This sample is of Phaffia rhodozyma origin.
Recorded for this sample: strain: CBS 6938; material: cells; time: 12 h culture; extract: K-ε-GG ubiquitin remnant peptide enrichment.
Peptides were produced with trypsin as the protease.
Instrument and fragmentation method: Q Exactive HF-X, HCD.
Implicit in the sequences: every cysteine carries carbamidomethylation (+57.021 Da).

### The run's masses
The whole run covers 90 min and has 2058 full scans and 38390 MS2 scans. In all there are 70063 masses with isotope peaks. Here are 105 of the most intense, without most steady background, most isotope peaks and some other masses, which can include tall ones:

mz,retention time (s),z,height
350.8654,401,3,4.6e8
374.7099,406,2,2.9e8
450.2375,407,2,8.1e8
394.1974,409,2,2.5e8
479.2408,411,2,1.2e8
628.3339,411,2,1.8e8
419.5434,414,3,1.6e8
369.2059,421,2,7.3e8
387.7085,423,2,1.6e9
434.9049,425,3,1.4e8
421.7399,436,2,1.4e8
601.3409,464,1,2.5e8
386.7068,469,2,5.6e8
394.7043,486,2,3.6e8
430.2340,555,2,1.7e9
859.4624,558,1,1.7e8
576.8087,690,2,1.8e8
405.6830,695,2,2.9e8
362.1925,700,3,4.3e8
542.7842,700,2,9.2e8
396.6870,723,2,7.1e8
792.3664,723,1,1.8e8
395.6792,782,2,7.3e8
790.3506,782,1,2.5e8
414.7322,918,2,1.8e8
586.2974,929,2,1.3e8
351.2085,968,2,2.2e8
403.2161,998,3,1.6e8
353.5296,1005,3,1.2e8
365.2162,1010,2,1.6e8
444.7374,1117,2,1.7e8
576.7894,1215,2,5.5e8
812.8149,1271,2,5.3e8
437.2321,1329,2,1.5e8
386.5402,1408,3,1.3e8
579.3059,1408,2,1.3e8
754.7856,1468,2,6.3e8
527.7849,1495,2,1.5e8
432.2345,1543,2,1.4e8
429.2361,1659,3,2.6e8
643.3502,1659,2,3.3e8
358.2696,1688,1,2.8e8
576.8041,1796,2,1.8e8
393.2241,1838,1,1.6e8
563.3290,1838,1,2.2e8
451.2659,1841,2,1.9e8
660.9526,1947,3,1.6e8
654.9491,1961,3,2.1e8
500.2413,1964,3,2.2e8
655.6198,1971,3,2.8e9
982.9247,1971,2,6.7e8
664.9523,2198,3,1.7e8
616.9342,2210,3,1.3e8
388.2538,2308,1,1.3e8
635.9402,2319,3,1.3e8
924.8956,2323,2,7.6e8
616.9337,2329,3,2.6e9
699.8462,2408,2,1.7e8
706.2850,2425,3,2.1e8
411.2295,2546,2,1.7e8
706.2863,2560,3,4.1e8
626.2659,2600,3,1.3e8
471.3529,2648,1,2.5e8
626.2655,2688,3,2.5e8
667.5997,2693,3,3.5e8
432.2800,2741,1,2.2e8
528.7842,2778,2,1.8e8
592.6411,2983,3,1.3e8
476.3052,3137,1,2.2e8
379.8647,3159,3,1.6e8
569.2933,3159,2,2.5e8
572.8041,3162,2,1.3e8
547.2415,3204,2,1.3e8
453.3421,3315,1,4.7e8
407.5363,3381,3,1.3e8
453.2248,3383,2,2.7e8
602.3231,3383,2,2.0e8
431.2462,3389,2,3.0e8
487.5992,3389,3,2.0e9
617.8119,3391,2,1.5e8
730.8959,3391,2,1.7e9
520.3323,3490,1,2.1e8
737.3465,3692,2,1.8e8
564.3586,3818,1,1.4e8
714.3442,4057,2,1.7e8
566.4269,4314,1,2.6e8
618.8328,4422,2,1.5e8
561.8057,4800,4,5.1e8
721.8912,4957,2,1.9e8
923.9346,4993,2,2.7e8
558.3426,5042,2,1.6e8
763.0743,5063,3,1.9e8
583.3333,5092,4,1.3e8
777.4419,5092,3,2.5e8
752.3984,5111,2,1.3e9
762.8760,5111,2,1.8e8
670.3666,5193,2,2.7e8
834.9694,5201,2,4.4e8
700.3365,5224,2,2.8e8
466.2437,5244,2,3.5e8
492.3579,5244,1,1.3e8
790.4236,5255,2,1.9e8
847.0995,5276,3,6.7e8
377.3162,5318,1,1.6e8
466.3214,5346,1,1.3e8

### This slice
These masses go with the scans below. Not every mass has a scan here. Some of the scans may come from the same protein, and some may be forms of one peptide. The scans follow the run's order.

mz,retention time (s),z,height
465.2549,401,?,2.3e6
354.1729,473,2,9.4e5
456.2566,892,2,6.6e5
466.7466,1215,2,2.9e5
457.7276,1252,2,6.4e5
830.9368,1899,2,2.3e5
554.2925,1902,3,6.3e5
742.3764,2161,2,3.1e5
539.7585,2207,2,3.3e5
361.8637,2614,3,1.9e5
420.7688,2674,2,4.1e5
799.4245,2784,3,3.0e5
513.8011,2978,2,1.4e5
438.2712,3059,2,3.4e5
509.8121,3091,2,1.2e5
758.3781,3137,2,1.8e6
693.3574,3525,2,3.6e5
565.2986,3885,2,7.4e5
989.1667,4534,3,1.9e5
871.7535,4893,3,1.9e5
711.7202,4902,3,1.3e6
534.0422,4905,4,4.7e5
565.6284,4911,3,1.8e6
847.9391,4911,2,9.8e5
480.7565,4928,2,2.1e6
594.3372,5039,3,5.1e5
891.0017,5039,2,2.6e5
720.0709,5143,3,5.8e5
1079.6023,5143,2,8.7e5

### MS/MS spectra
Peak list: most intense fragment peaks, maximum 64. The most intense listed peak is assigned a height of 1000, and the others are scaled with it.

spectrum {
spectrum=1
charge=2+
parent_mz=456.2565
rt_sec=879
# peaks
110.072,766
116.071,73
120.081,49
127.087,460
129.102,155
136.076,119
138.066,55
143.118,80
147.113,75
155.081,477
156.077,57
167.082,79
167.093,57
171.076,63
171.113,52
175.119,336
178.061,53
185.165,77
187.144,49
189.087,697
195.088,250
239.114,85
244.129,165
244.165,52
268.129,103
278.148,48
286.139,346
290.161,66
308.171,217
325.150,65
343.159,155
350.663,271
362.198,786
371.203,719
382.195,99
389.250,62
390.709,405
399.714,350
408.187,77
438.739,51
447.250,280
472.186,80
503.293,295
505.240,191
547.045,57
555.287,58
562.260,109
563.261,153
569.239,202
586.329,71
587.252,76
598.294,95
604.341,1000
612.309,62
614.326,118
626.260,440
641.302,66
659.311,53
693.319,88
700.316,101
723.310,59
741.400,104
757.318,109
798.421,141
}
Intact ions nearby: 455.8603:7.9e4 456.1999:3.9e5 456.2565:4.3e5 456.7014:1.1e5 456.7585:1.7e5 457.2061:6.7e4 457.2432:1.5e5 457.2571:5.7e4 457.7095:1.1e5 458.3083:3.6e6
Best match: none found

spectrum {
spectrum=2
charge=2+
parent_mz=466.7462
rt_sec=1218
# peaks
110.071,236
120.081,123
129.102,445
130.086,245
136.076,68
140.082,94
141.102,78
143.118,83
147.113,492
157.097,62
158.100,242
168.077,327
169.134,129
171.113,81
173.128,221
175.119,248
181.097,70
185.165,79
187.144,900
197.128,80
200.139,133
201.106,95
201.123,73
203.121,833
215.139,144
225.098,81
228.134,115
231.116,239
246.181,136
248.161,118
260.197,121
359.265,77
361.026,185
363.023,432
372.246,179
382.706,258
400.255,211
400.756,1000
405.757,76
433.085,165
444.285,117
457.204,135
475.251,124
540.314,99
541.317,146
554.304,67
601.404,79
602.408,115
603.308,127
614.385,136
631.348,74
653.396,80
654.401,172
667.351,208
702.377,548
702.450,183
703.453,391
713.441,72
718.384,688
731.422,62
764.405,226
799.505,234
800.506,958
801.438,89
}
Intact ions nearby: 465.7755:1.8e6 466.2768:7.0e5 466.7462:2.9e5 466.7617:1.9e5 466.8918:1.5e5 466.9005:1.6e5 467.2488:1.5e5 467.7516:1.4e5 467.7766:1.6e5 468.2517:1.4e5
Best match: MVVQNDVK, probability 0.99
Assignments:
203.121 a_2
702.377 y_6
147.113 y_1
129.102 y_1-H2O
130.086 y_1-NH3
231.116 b_2
246.181 y_2
457.204 internal VQND
603.308 y_5
475.251 y_4
801.438 y_7

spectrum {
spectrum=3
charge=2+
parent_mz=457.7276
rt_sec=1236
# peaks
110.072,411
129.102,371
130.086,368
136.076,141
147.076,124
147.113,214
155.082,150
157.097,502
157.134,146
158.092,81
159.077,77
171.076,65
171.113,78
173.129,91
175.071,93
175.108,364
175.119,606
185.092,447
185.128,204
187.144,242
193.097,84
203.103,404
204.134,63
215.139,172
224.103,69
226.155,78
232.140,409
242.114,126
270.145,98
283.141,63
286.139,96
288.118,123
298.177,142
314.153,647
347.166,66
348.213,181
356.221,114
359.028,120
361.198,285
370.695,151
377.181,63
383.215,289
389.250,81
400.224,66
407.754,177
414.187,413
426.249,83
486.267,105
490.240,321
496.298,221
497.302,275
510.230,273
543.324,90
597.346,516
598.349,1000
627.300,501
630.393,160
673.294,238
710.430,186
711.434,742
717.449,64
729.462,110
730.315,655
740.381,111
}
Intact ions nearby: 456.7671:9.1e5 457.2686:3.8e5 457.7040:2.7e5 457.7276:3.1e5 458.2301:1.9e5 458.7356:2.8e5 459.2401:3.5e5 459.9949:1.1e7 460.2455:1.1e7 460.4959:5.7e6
Best match: SSIHEWR, probability 0.99
Assignments:
314.153 y_4^2
175.119 y_1
627.300 y_4
110.072 Imm-H
490.240 y_3
361.198 y_2
370.695 y_5^2
147.076 a_2
740.381 y_5
270.145 b_3-H2O
175.071 b_2
158.092 y_1-NH3
Apparently also in the isolation window: TTITIAHR, charge 2, m/z 456.77; its peaks: b_2 203.103, y_3 383.215, y_4 496.298, y_5 597.346, y_6 710.430

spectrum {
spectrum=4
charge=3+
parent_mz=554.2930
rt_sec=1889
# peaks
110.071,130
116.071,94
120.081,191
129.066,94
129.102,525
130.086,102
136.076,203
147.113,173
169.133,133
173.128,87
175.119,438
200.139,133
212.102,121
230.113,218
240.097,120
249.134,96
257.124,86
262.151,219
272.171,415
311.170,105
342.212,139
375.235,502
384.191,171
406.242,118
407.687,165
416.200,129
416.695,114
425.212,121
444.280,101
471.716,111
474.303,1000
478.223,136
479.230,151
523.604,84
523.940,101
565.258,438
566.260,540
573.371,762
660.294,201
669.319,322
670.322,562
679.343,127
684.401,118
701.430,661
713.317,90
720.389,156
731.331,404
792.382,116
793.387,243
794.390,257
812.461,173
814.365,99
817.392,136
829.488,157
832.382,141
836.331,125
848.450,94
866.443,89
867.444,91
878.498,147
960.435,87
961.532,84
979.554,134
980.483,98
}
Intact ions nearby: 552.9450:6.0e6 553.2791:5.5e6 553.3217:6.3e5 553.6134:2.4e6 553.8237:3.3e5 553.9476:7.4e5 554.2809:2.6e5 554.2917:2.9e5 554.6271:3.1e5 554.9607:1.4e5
Best match: K(+114.04)GESSGATQQVVSIR, probability 0.99
Assignments:
474.303 y_4
573.371 y_5
701.430 y_6
375.235 y_3
175.119 y_1
272.171 a_2
731.331 b_7
230.113 internal TQ
660.294 b_6
812.461 y_7-NH3
407.687 b_8-H2O^2
829.488 y_7
832.382 b_8
342.212 y_6-H2O^2
212.102 internal TQ-H2O
684.401 y_6-NH3
406.242 y_7-H2O^2
416.695 b_8^2
471.716 b_9-H2O^2
814.365 b_8-H2O
129.066 internal GA
713.317 b_7-H2O
960.435 b_9
257.124 internal QQ

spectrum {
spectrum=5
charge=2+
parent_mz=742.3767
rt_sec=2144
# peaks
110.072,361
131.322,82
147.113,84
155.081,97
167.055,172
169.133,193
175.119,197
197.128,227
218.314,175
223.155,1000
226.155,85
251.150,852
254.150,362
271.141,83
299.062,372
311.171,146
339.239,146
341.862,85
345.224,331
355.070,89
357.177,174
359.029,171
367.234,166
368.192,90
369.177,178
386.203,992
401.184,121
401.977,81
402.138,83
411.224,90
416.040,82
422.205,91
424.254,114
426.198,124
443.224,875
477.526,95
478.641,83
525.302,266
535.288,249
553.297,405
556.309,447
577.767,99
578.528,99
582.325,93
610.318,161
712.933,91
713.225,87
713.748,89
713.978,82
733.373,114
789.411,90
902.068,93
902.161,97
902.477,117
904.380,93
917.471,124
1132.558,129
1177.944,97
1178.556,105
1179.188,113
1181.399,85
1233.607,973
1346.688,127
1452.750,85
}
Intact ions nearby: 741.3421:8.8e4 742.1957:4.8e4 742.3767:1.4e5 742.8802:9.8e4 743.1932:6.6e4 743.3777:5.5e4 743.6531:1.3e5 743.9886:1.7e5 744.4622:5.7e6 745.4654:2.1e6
Best match: HITSQQLSEDGIR, probability 0.99
Assignments:
223.155 a_2
386.203 y_7-H2O^2
1233.607 y_11
443.224 y_4-NH3
251.150 b_2
110.072 Imm-H
345.224 y_3
175.119 y_1
1132.558 y_10
1346.688 y_12
917.471 y_8
733.373 precursor-H2O^2
789.411 y_7

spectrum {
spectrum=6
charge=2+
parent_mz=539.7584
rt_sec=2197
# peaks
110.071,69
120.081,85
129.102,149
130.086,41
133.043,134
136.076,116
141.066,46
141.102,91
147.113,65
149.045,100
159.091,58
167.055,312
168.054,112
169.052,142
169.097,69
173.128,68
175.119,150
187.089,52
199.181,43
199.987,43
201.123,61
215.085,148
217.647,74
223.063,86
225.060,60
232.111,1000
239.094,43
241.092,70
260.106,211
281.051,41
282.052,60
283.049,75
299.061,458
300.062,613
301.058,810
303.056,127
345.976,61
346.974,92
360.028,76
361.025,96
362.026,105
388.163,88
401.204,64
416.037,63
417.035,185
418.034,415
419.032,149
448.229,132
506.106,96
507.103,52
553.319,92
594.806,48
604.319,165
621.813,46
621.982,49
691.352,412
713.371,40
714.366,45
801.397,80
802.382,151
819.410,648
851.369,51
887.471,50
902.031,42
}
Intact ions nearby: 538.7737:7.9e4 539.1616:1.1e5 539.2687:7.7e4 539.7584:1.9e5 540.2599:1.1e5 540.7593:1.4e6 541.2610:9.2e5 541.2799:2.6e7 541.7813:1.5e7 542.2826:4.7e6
Best match: CVQSGVSWR, probability 0.99
Assignments:
232.111 a_2
819.410 y_7
691.352 y_6
260.106 b_2
604.319 y_5
802.382 y_7-NH3
175.119 y_1
133.043 a_1
448.229 y_3
388.163 b_3
801.397 y_7-H2O
401.204 y_7-H2O^2
159.091 Imm-W

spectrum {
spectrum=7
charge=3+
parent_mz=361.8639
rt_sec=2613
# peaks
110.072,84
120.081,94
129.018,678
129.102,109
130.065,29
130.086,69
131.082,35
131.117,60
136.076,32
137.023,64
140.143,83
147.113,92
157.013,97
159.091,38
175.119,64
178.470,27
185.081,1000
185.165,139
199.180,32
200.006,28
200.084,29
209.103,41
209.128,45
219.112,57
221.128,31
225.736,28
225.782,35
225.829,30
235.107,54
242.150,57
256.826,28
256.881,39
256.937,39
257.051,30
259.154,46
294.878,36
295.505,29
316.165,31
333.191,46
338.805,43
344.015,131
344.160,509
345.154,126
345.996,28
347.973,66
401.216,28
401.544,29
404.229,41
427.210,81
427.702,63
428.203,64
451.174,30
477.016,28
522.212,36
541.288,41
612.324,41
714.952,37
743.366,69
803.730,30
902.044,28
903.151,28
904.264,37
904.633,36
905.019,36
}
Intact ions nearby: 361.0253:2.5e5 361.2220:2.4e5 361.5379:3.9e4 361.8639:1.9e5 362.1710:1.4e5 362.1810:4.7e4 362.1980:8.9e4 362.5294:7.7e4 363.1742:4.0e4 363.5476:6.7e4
Best match: VLQMAHAWK, probability 0.90
Assignments:
185.165 a_2
129.102 y_1-H2O
147.113 y_1
110.072 Imm-H
743.366 y_6
130.086 y_1-NH3
428.203 y_7-NH3^2 M+1
427.702 y_7-NH3^2
333.191 y_2
612.324 y_5
541.288 y_4
404.229 y_3
159.091 Imm-W
316.165 y_2-NH3

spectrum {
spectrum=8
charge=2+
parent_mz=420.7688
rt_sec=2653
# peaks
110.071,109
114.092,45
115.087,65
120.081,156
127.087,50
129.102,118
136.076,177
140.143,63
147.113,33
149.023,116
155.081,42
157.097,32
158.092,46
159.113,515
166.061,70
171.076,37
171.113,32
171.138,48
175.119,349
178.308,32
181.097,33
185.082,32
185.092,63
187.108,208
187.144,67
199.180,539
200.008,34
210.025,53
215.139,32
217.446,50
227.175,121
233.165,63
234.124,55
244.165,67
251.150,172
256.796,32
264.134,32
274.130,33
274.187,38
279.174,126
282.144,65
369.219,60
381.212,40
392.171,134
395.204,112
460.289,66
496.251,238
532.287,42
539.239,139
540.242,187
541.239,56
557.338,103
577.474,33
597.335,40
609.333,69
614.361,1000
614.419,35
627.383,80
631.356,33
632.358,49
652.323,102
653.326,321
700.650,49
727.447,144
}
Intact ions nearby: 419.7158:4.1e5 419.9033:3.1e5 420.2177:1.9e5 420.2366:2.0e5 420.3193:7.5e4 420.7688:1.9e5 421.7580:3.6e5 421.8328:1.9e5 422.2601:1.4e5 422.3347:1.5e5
Best match: LLGPSVVR, probability 0.99
Assignments:
614.361 y_6
199.180 a_2
175.119 y_1
727.447 y_7
279.174 y_5^2
227.175 b_2
557.338 y_5
460.289 y_4
158.092 y_1-NH3
597.335 y_6-NH3
274.187 y_2

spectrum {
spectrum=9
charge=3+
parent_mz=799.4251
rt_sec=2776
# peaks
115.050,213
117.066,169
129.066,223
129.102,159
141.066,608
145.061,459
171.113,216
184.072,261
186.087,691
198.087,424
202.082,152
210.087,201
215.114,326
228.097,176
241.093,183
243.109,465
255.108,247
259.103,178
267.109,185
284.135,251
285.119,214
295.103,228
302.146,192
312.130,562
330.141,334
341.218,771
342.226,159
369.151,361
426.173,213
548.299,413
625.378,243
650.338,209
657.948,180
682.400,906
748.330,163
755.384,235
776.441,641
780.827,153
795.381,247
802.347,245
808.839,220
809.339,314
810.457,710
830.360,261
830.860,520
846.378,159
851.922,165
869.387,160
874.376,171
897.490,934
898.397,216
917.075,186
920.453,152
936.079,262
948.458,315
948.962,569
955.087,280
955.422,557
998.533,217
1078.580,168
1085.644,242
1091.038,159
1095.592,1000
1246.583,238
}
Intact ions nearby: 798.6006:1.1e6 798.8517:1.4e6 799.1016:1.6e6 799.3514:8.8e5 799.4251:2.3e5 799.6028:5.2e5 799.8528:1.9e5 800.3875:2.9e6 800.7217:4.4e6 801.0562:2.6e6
Best match: TDETPREPQEKPVLPAAAPPPR, probability 0.60
Assignments:
776.441 y_8
1085.644 y_11

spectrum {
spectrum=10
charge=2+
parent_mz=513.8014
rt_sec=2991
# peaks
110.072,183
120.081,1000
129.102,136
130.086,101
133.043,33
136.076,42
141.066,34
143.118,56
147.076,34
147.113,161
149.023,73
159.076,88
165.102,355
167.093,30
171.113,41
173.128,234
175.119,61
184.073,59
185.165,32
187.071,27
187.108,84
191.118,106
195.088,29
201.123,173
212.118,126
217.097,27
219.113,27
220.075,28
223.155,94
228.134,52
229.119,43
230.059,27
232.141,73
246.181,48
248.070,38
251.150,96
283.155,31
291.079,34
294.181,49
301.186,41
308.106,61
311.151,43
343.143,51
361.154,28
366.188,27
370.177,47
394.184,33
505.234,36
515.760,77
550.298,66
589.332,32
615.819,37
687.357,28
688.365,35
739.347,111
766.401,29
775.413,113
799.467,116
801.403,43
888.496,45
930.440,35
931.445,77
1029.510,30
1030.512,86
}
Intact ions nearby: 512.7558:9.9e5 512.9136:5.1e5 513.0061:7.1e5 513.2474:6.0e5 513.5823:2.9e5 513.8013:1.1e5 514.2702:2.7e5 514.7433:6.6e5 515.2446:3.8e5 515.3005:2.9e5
Best match: VQPIIDSVR, probability 0.90
Assignments:
799.467 y_7
175.119 y_1
228.134 b_2
589.332 y_5

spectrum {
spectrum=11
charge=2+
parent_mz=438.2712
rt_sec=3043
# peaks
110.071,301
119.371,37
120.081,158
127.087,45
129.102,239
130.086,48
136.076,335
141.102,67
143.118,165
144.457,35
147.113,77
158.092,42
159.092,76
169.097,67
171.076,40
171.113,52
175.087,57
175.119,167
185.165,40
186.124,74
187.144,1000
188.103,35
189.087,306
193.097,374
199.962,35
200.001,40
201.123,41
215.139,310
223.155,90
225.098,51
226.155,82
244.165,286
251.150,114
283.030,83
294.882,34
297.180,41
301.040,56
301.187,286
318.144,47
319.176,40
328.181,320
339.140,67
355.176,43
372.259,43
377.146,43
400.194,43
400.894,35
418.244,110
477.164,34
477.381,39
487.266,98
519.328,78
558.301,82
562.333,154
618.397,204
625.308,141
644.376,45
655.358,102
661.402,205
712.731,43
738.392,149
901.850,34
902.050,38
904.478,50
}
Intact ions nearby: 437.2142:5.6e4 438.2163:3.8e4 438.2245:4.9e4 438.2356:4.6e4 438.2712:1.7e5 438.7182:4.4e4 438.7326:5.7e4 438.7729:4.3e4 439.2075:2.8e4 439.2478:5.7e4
Best match: KLDFKPK, probability 0.60
Assignments:
244.165 y_2
129.102 y_1-H2O
120.081 Imm-F
226.155 y_2-H2O
519.328 y_4
147.113 y_1
130.086 y_1-NH3
372.259 y_3
Apparently also in the isolation window: GYPAWPGK, charge 2, m/z 438.22; its peaks: y_3 301.187, b_3 318.144, y_4 487.266, y_5 558.301, y_6 655.358

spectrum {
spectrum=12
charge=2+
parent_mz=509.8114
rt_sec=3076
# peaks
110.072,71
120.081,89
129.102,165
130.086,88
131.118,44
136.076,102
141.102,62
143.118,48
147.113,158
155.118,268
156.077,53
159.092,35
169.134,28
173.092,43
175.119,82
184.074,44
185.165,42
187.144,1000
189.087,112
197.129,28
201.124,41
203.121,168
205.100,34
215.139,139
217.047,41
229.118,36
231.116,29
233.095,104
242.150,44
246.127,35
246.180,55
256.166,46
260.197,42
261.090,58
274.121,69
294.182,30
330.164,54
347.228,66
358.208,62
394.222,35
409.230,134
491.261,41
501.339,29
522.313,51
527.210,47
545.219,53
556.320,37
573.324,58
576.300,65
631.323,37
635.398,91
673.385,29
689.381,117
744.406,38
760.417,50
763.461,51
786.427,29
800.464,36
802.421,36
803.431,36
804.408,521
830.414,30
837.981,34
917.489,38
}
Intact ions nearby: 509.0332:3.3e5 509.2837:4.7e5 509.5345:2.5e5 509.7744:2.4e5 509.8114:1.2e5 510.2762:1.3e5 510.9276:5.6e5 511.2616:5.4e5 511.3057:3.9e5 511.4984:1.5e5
Best match: AALQLIPHR, probability 0.90
Assignments:
409.230 y_3
635.398 y_5
175.119 y_1
110.072 Imm-H
522.313 y_4
763.461 y_6
256.166 b_3

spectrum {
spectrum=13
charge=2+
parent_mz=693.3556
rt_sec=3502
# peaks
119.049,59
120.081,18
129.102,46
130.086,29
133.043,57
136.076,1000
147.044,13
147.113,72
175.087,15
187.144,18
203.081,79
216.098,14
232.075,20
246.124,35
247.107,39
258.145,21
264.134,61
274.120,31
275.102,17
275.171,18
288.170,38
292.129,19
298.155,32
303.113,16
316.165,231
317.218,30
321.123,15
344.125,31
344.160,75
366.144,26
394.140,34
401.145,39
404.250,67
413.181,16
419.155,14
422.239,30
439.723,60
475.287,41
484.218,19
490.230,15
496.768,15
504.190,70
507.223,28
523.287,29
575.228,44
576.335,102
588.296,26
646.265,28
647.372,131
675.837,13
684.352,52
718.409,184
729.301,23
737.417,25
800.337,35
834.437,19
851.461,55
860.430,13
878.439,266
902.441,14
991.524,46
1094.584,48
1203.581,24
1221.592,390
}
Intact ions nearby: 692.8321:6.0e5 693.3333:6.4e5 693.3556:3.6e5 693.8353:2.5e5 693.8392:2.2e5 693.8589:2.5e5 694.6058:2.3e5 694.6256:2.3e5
Best match: QYSGVNTLTFQK, probability 0.99
Assignments:
136.076 Imm-Y
1221.592 b_11-H2O
147.113 y_1
264.134 a_2
851.461 y_7
684.352 precursor-H2O^2
1094.584 y_10
129.102 y_1-H2O
274.120 b_2-H2O
422.239 y_3
130.086 y_1-NH3
523.287 y_4
737.417 y_6
258.145 y_2-NH3
834.437 y_7-NH3
292.129 b_2
120.081 Imm-F
275.171 y_2
275.102 b_2-NH3
419.155 b_4-NH3
216.098 internal NT

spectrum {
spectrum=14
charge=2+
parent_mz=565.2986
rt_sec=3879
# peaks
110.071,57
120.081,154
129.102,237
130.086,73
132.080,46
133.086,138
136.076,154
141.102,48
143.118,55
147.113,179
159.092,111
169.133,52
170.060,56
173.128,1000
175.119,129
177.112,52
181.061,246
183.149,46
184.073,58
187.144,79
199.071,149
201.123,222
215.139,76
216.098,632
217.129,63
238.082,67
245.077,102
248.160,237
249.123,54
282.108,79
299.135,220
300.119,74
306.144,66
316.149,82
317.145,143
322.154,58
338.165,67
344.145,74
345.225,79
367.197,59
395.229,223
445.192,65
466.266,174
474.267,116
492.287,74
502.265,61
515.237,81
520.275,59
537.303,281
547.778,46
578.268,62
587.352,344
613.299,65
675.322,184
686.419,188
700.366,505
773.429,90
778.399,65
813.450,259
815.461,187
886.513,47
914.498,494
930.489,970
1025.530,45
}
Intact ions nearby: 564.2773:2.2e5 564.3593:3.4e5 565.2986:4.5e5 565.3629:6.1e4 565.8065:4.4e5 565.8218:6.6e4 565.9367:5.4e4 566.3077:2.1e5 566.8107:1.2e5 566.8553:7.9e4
Best match: SQTLYAAFTK, probability 0.99
Assignments:
216.098 b_2
700.366 y_6
914.498 y_8
537.303 y_5
813.450 y_7
129.102 y_1-H2O
248.160 y_2
395.229 y_3
299.135 b_3-H2O
147.113 y_1
466.266 y_4
120.081 Imm-F
136.076 Imm-Y
199.071 b_2-NH3
317.145 b_3
300.119 b_3-NH3
130.086 y_1-NH3
306.144 internal YAA
520.275 y_5-NH3
1025.530 y_9-NH3
Apparently also in the isolation window: TVDEVIEAVR, charge 2, m/z 565.81; its peaks: y_1 175.119, b_2 201.123, b_3 316.149, y_3 345.225, b_4 445.192, y_4 474.267, y_5 587.352, y_6 686.419, y_7 815.461, y_8 930.489

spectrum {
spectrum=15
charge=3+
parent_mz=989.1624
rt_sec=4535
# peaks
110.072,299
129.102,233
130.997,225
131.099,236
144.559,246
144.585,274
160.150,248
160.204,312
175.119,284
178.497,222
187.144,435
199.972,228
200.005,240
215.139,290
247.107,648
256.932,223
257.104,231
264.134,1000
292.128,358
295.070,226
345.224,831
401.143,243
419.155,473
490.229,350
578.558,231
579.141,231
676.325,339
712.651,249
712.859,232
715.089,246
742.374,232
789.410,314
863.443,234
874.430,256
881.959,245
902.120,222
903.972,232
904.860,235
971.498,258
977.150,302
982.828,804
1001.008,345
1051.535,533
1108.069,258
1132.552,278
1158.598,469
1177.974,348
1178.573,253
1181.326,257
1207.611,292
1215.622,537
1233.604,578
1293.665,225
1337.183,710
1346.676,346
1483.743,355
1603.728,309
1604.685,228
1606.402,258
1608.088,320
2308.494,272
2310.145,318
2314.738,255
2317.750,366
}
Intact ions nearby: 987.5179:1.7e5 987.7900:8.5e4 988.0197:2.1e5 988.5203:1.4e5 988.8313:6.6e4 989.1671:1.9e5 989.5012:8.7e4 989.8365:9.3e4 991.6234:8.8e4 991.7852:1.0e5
Best match: QYSGVNTLTFQK(+114.04)HITSQQLSEDGIR picked at isotope +1, probability 0.75; or Q(+0.98)YSGVNTLTFQK(+114.04)HITSQQLSEDGIR, probability 0.20
A deamidated peptide is hard to tell from a heavier isotope of the unmodified one.
Assignments for the leading candidate:
264.134 a_2
345.224 y_3
982.828 precursor-H2O^3
1337.183 y_23^2
1233.604 y_11
1215.622 y_20^2
1051.535 y_17^2
419.155 b_4-NH3
1158.598 y_19^2
187.144 internal TL-CO
292.128 b_2
1483.743 y_13
1346.676 y_12
1001.008 y_16^2
676.325 y_6
789.410 y_7
110.072 Imm-H
215.139 internal TL
175.119 y_1
1132.552 y_10
1108.069 y_18^2
863.443 y_14^2
742.374 y_13^2
1293.665 y_22^2

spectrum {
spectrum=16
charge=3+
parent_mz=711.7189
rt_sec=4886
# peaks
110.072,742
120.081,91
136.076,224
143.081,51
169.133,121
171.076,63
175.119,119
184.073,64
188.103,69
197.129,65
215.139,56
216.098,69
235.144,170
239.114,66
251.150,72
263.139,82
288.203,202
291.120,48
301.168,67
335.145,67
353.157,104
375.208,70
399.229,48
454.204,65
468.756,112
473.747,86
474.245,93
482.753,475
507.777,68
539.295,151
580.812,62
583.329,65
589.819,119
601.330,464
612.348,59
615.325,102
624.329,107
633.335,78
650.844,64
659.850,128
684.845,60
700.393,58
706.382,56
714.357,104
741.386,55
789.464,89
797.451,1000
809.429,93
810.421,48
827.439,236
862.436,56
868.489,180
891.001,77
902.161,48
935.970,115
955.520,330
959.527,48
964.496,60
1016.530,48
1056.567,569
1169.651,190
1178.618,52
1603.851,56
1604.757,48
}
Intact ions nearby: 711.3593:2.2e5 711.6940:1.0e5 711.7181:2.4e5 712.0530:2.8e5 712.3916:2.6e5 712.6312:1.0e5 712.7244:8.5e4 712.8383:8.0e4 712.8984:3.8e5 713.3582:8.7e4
Best match: NTHTLFLHLTSAPVPSEIR, probability 0.99
Assignments:
797.451 y_7
110.072 Imm-H
1056.567 y_10
482.753 b_8^2
601.330 y_5
955.520 y_9
827.439 b_7
288.203 y_2
1169.651 y_11
868.489 y_8
539.295 b_9^2
659.850 b_12-H2O^2
169.133 internal PV-CO
175.119 y_1
589.819 b_10^2
624.329 b_11-H2O^2
353.157 b_3
714.357 b_6
809.429 b_7-H2O
474.245 b_8-NH3^2
120.081 Imm-F
473.747 b_8-H2O^2
633.335 b_11^2
891.001 y_16^2
251.150 internal LH
188.103 a_2
216.098 b_2
301.168 y_5^2
335.145 b_3-H2O
239.114 internal TH
197.129 internal PV
454.204 b_4
580.812 b_10-H2O^2
964.496 b_8
700.393 y_6
215.139 internal TL
399.229 y_7^2
810.421 b_7-NH3
959.527 y_17^2

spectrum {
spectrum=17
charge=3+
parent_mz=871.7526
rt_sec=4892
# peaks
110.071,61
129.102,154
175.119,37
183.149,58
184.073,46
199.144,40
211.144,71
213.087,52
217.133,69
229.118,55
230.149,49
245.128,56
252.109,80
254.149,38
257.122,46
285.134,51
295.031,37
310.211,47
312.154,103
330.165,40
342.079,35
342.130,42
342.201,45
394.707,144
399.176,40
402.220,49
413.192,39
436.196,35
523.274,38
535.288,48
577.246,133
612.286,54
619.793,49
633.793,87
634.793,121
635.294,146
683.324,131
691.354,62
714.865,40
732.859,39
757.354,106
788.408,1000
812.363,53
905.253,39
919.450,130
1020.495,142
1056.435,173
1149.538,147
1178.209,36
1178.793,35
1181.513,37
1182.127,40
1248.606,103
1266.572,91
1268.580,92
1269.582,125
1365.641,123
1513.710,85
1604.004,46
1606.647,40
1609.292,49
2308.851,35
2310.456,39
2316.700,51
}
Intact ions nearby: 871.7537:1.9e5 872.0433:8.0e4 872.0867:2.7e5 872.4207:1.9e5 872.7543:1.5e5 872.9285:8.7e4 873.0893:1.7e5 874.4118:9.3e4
Best match: FHQAQAEDEPLVVETMPGVVCTR, probability 0.99
Assignments:
788.408 y_7
1056.435 b_9
1149.538 y_10
394.707 y_7^2
1020.495 y_9
577.246 b_10^2
683.324 b_6
919.450 y_8
1365.641 b_12
1248.606 y_11
312.154 internal VET-H2O
1266.572 b_11
633.793 b_11^2
211.144 internal PL
691.354 y_6
110.071 Imm-H
183.149 internal PL-CO
229.118 internal VE
612.286 b_5
812.363 b_7
285.134 b_2
310.211 internal PLV
342.130 internal DEP
330.165 internal VET
199.144 internal VV
413.192 b_3
732.859 b_13^2
254.149 internal PGV
175.119 y_1
436.196 y_3

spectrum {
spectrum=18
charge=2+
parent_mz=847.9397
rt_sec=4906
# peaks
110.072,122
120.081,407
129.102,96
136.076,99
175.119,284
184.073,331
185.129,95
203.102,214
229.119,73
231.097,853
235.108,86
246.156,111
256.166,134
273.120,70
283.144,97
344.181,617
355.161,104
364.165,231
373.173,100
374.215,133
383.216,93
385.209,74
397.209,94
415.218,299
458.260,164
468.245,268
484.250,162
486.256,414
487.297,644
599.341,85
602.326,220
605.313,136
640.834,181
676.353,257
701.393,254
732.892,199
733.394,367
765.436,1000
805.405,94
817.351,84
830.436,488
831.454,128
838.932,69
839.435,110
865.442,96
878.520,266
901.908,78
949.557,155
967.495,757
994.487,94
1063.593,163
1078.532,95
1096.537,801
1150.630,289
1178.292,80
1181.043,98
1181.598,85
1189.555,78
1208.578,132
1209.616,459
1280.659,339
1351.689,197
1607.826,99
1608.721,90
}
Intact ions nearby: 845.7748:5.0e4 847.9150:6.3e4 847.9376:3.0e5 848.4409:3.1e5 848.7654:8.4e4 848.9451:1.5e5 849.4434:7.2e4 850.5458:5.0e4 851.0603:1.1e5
Best match: TELAAIEHEVDIQAR, probability 0.99
Assignments:
231.097 b_2
1096.537 y_9
967.495 y_8
487.297 y_4
344.181 b_3
830.436 y_7
1209.616 y_10
486.256 b_5
1280.659 y_11
415.218 b_4
175.119 y_1
468.245 b_5-H2O
676.353 y_12^2
701.393 y_6
602.326 y_5
203.102 a_2
732.892 y_13^2
1351.689 y_12
640.834 y_11^2
458.260 a_5
484.250 y_8^2
605.313 y_10^2
256.166 internal LAA
374.215 y_3
1208.578 b_11
110.072 Imm-H
246.156 y_2
839.435 precursor-H2O^2 M+1
865.442 b_8
1078.532 y_9-H2O
185.129 internal LA
397.209 b_4-H2O
994.487 b_9
599.341 b_6
385.209 internal ELAA
229.119 internal EV
838.932 precursor-H2O^2

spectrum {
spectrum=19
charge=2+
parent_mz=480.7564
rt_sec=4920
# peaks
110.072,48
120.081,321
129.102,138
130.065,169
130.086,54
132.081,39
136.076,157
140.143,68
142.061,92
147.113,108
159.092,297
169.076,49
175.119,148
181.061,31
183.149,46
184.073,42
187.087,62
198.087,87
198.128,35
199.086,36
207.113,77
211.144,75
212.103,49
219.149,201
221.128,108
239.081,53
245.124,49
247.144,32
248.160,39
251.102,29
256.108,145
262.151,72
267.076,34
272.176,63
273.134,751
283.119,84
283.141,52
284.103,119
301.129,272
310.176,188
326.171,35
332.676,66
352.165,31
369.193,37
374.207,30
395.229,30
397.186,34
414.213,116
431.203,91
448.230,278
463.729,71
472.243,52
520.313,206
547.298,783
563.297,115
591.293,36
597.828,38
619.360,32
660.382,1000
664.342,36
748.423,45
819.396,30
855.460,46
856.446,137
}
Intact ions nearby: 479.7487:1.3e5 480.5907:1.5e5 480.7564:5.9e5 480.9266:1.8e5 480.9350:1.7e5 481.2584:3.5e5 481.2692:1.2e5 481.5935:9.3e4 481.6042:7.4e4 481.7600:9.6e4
Best match: NWIVWSR, probability 0.99
Assignments:
660.382 y_5
547.298 y_4
273.134 a_2
159.092 Imm-W
448.230 y_3
301.129 b_2
175.119 y_1
284.103 b_2-NH3
414.213 b_3
431.203 y_3-NH3
283.119 b_2-H2O
262.151 y_2
472.243 precursor-NH3^2
245.124 y_2-NH3
397.186 b_3-NH3

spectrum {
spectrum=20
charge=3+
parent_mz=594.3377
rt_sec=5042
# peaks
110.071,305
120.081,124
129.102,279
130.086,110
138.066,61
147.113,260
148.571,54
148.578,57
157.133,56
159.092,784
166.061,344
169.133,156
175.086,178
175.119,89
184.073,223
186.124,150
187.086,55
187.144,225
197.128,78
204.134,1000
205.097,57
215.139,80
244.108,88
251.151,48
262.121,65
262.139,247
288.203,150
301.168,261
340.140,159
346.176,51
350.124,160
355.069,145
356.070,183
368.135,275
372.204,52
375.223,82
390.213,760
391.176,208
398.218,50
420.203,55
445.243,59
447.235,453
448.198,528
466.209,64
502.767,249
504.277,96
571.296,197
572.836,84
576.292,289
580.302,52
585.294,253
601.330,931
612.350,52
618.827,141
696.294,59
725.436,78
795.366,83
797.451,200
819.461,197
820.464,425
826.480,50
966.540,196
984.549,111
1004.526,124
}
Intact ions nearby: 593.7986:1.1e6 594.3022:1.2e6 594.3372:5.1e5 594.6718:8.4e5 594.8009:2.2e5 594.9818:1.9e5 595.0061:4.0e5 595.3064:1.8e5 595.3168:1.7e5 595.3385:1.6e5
Relative to scan 16, the neutral mass is about 352.14 Da lighter. The peaks in common include that scan's y_1, y_2, y_5, y_5^2 and y_7. Shifted by that mass: scan 16's b_8 to 612.350 (b_5 here).
Best match: TLFLHLTSAPVPSEIR, probability 0.99
Assignments:
601.330 y_5
110.071 Imm-H
301.168 y_5^2
187.144 a_2
797.451 y_7
966.540 b_9-H2O
288.203 y_2
120.081 Imm-F
984.549 b_9
504.277 y_4
175.119 y_1
215.139 b_2
197.128 b_2-H2O
725.436 b_6
612.350 b_5
826.480 b_7
398.218 internal FLH

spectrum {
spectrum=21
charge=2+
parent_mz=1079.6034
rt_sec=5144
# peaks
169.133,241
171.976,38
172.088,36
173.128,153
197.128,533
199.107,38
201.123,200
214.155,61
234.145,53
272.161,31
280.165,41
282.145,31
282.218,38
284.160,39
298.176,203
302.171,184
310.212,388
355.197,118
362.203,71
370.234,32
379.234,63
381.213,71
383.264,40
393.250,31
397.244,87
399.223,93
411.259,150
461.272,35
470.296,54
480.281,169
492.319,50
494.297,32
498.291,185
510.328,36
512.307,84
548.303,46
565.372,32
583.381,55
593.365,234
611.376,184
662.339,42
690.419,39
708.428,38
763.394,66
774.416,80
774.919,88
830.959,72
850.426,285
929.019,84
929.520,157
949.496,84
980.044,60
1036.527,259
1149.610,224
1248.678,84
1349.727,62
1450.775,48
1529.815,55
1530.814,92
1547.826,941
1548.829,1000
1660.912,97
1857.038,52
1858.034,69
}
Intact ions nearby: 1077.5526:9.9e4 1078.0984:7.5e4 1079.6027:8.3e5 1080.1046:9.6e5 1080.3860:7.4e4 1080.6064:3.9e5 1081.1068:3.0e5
Best match: SITPVLPTTVLSVSTNSVQSK, probability 0.99
Assignments:
1548.829 y_15 M+1
1547.826 y_15
197.128 internal PV
310.212 internal PVL
850.426 y_8
1036.527 y_10
169.133 internal PV-CO
593.365 b_6-H2O
1149.610 y_11
298.176 internal TPV
201.123 b_2
498.291 b_5
302.171 b_3
611.376 b_6
480.281 b_5-H2O
929.520 y_18^2 M+1
173.128 a_2
411.259 internal ITPV
1660.912 y_16
399.223 b_4
1530.814 y_15-H2O M+1
774.919 y_15^2 M+1
1248.678 y_12
929.019 y_18^2
949.496 y_9
512.307 internal PTTVL
774.416 y_15^2
830.959 y_16^2
362.203 y_3
381.213 b_4-H2O
1858.034 y_18 M+1
763.394 y_7
1349.727 y_13
1529.815 y_15-H2O
583.381 a_6
470.296 a_5
234.145 y_2
1857.038 y_18
1450.775 y_14
548.303 y_5
280.165 internal TPV-H2O
284.160 b_3-H2O
690.419 b_7-H2O
199.107 internal TP
708.428 b_7
461.272 y_4

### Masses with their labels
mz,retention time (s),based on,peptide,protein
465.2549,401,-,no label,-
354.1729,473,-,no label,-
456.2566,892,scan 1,no label,-
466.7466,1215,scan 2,MVVQNDVK,Histidine biosynthesis trifunctional protein (A0A0F7SME1)
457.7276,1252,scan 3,SSIHEWR,Pre-mRNA-splicing factor CLF1 (A0A0F7SQ13)
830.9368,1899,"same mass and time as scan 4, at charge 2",K(+114.04)GESSGATQQVVSIR,Histidine biosynthesis trifunctional protein (A0A0F7SME1)
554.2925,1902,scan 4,K(+114.04)GESSGATQQVVSIR,Histidine biosynthesis trifunctional protein (A0A0F7SME1)
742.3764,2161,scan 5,HITSQQLSEDGIR,Histidine biosynthesis trifunctional protein (A0A0F7SME1)
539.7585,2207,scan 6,CVQSGVSWR,Histidine biosynthesis trifunctional protein (A0A0F7SME1)
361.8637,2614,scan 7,VLQMAHAWK,Pre-mRNA-splicing factor CLF1 (A0A0F7SQ13)
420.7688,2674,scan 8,LLGPSVVR,Histidine biosynthesis trifunctional protein (A0A0F7SME1)
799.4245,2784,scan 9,TDETPREPQEKPVLPAAAPPPR (uncertain),"Histidine biosynthesis trifunctional protein (A0A0F7SME1), if the peptide is right"
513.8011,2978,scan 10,VQPIIDSVR,Histidine biosynthesis trifunctional protein (A0A0F7SME1)
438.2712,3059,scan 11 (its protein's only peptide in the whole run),KLDFKPK (uncertain),"Exocyst subunit-Sec10p (A0A0F7SQH7), if the peptide is right (rests on one peptide)"
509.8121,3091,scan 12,AALQLIPHR,Pre-mRNA-splicing factor CLF1 (A0A0F7SQ13)
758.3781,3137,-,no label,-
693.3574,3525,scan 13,QYSGVNTLTFQK,Histidine biosynthesis trifunctional protein (A0A0F7SME1)
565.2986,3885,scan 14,SQTLYAAFTK,Pre-mRNA-splicing factor CLF1 (A0A0F7SQ13)
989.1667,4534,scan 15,QYSGVNTLTFQK(+114.04)HITSQQLSEDGIR picked at isotope +1 (uncertain),Histidine biosynthesis trifunctional protein (A0A0F7SME1)
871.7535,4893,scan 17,FHQAQAEDEPLVVETMPGVVCTR,Histidine biosynthesis trifunctional protein (A0A0F7SME1)
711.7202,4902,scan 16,NTHTLFLHLTSAPVPSEIR,Histidine biosynthesis trifunctional protein (A0A0F7SME1)
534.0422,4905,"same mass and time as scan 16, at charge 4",NTHTLFLHLTSAPVPSEIR,Histidine biosynthesis trifunctional protein (A0A0F7SME1)
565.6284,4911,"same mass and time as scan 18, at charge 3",TELAAIEHEVDIQAR,Histidine biosynthesis trifunctional protein (A0A0F7SME1)
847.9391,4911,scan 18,TELAAIEHEVDIQAR,Histidine biosynthesis trifunctional protein (A0A0F7SME1)
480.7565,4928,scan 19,NWIVWSR,Pre-mRNA-splicing factor CLF1 (A0A0F7SQ13)
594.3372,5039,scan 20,TLFLHLTSAPVPSEIR,Histidine biosynthesis trifunctional protein (A0A0F7SME1)
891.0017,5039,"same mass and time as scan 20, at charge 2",TLFLHLTSAPVPSEIR,Histidine biosynthesis trifunctional protein (A0A0F7SME1)
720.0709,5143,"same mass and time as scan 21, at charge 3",SITPVLPTTVLSVSTNSVQSK,Histidine biosynthesis trifunctional protein (A0A0F7SME1)
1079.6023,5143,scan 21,SITPVLPTTVLSVSTNSVQSK,Histidine biosynthesis trifunctional protein (A0A0F7SME1)

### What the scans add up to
- Scans 2, 4, 5, 6, 8, 10, 13, 15, 16, 17, 18, 20 and 21: 13 peptides of Histidine biosynthesis trifunctional protein (A0A0F7SME1, Phaffia rhodozyma). These scans cover residues 131-149, 155-175, 240-254, 355-363, 457-465, 521-543, 647-654, 707-721 and 808-840 of its 865 residues. Scan 9 may belong here too.
- Scans 3, 7, 12, 14 and 19: 5 peptides of Pre-mRNA-splicing factor CLF1 (A0A0F7SQ13, Phaffia rhodozyma). These scans cover residues 72-78, 210-216, 284-293, 411-419 and 677-685 of its 743 residues.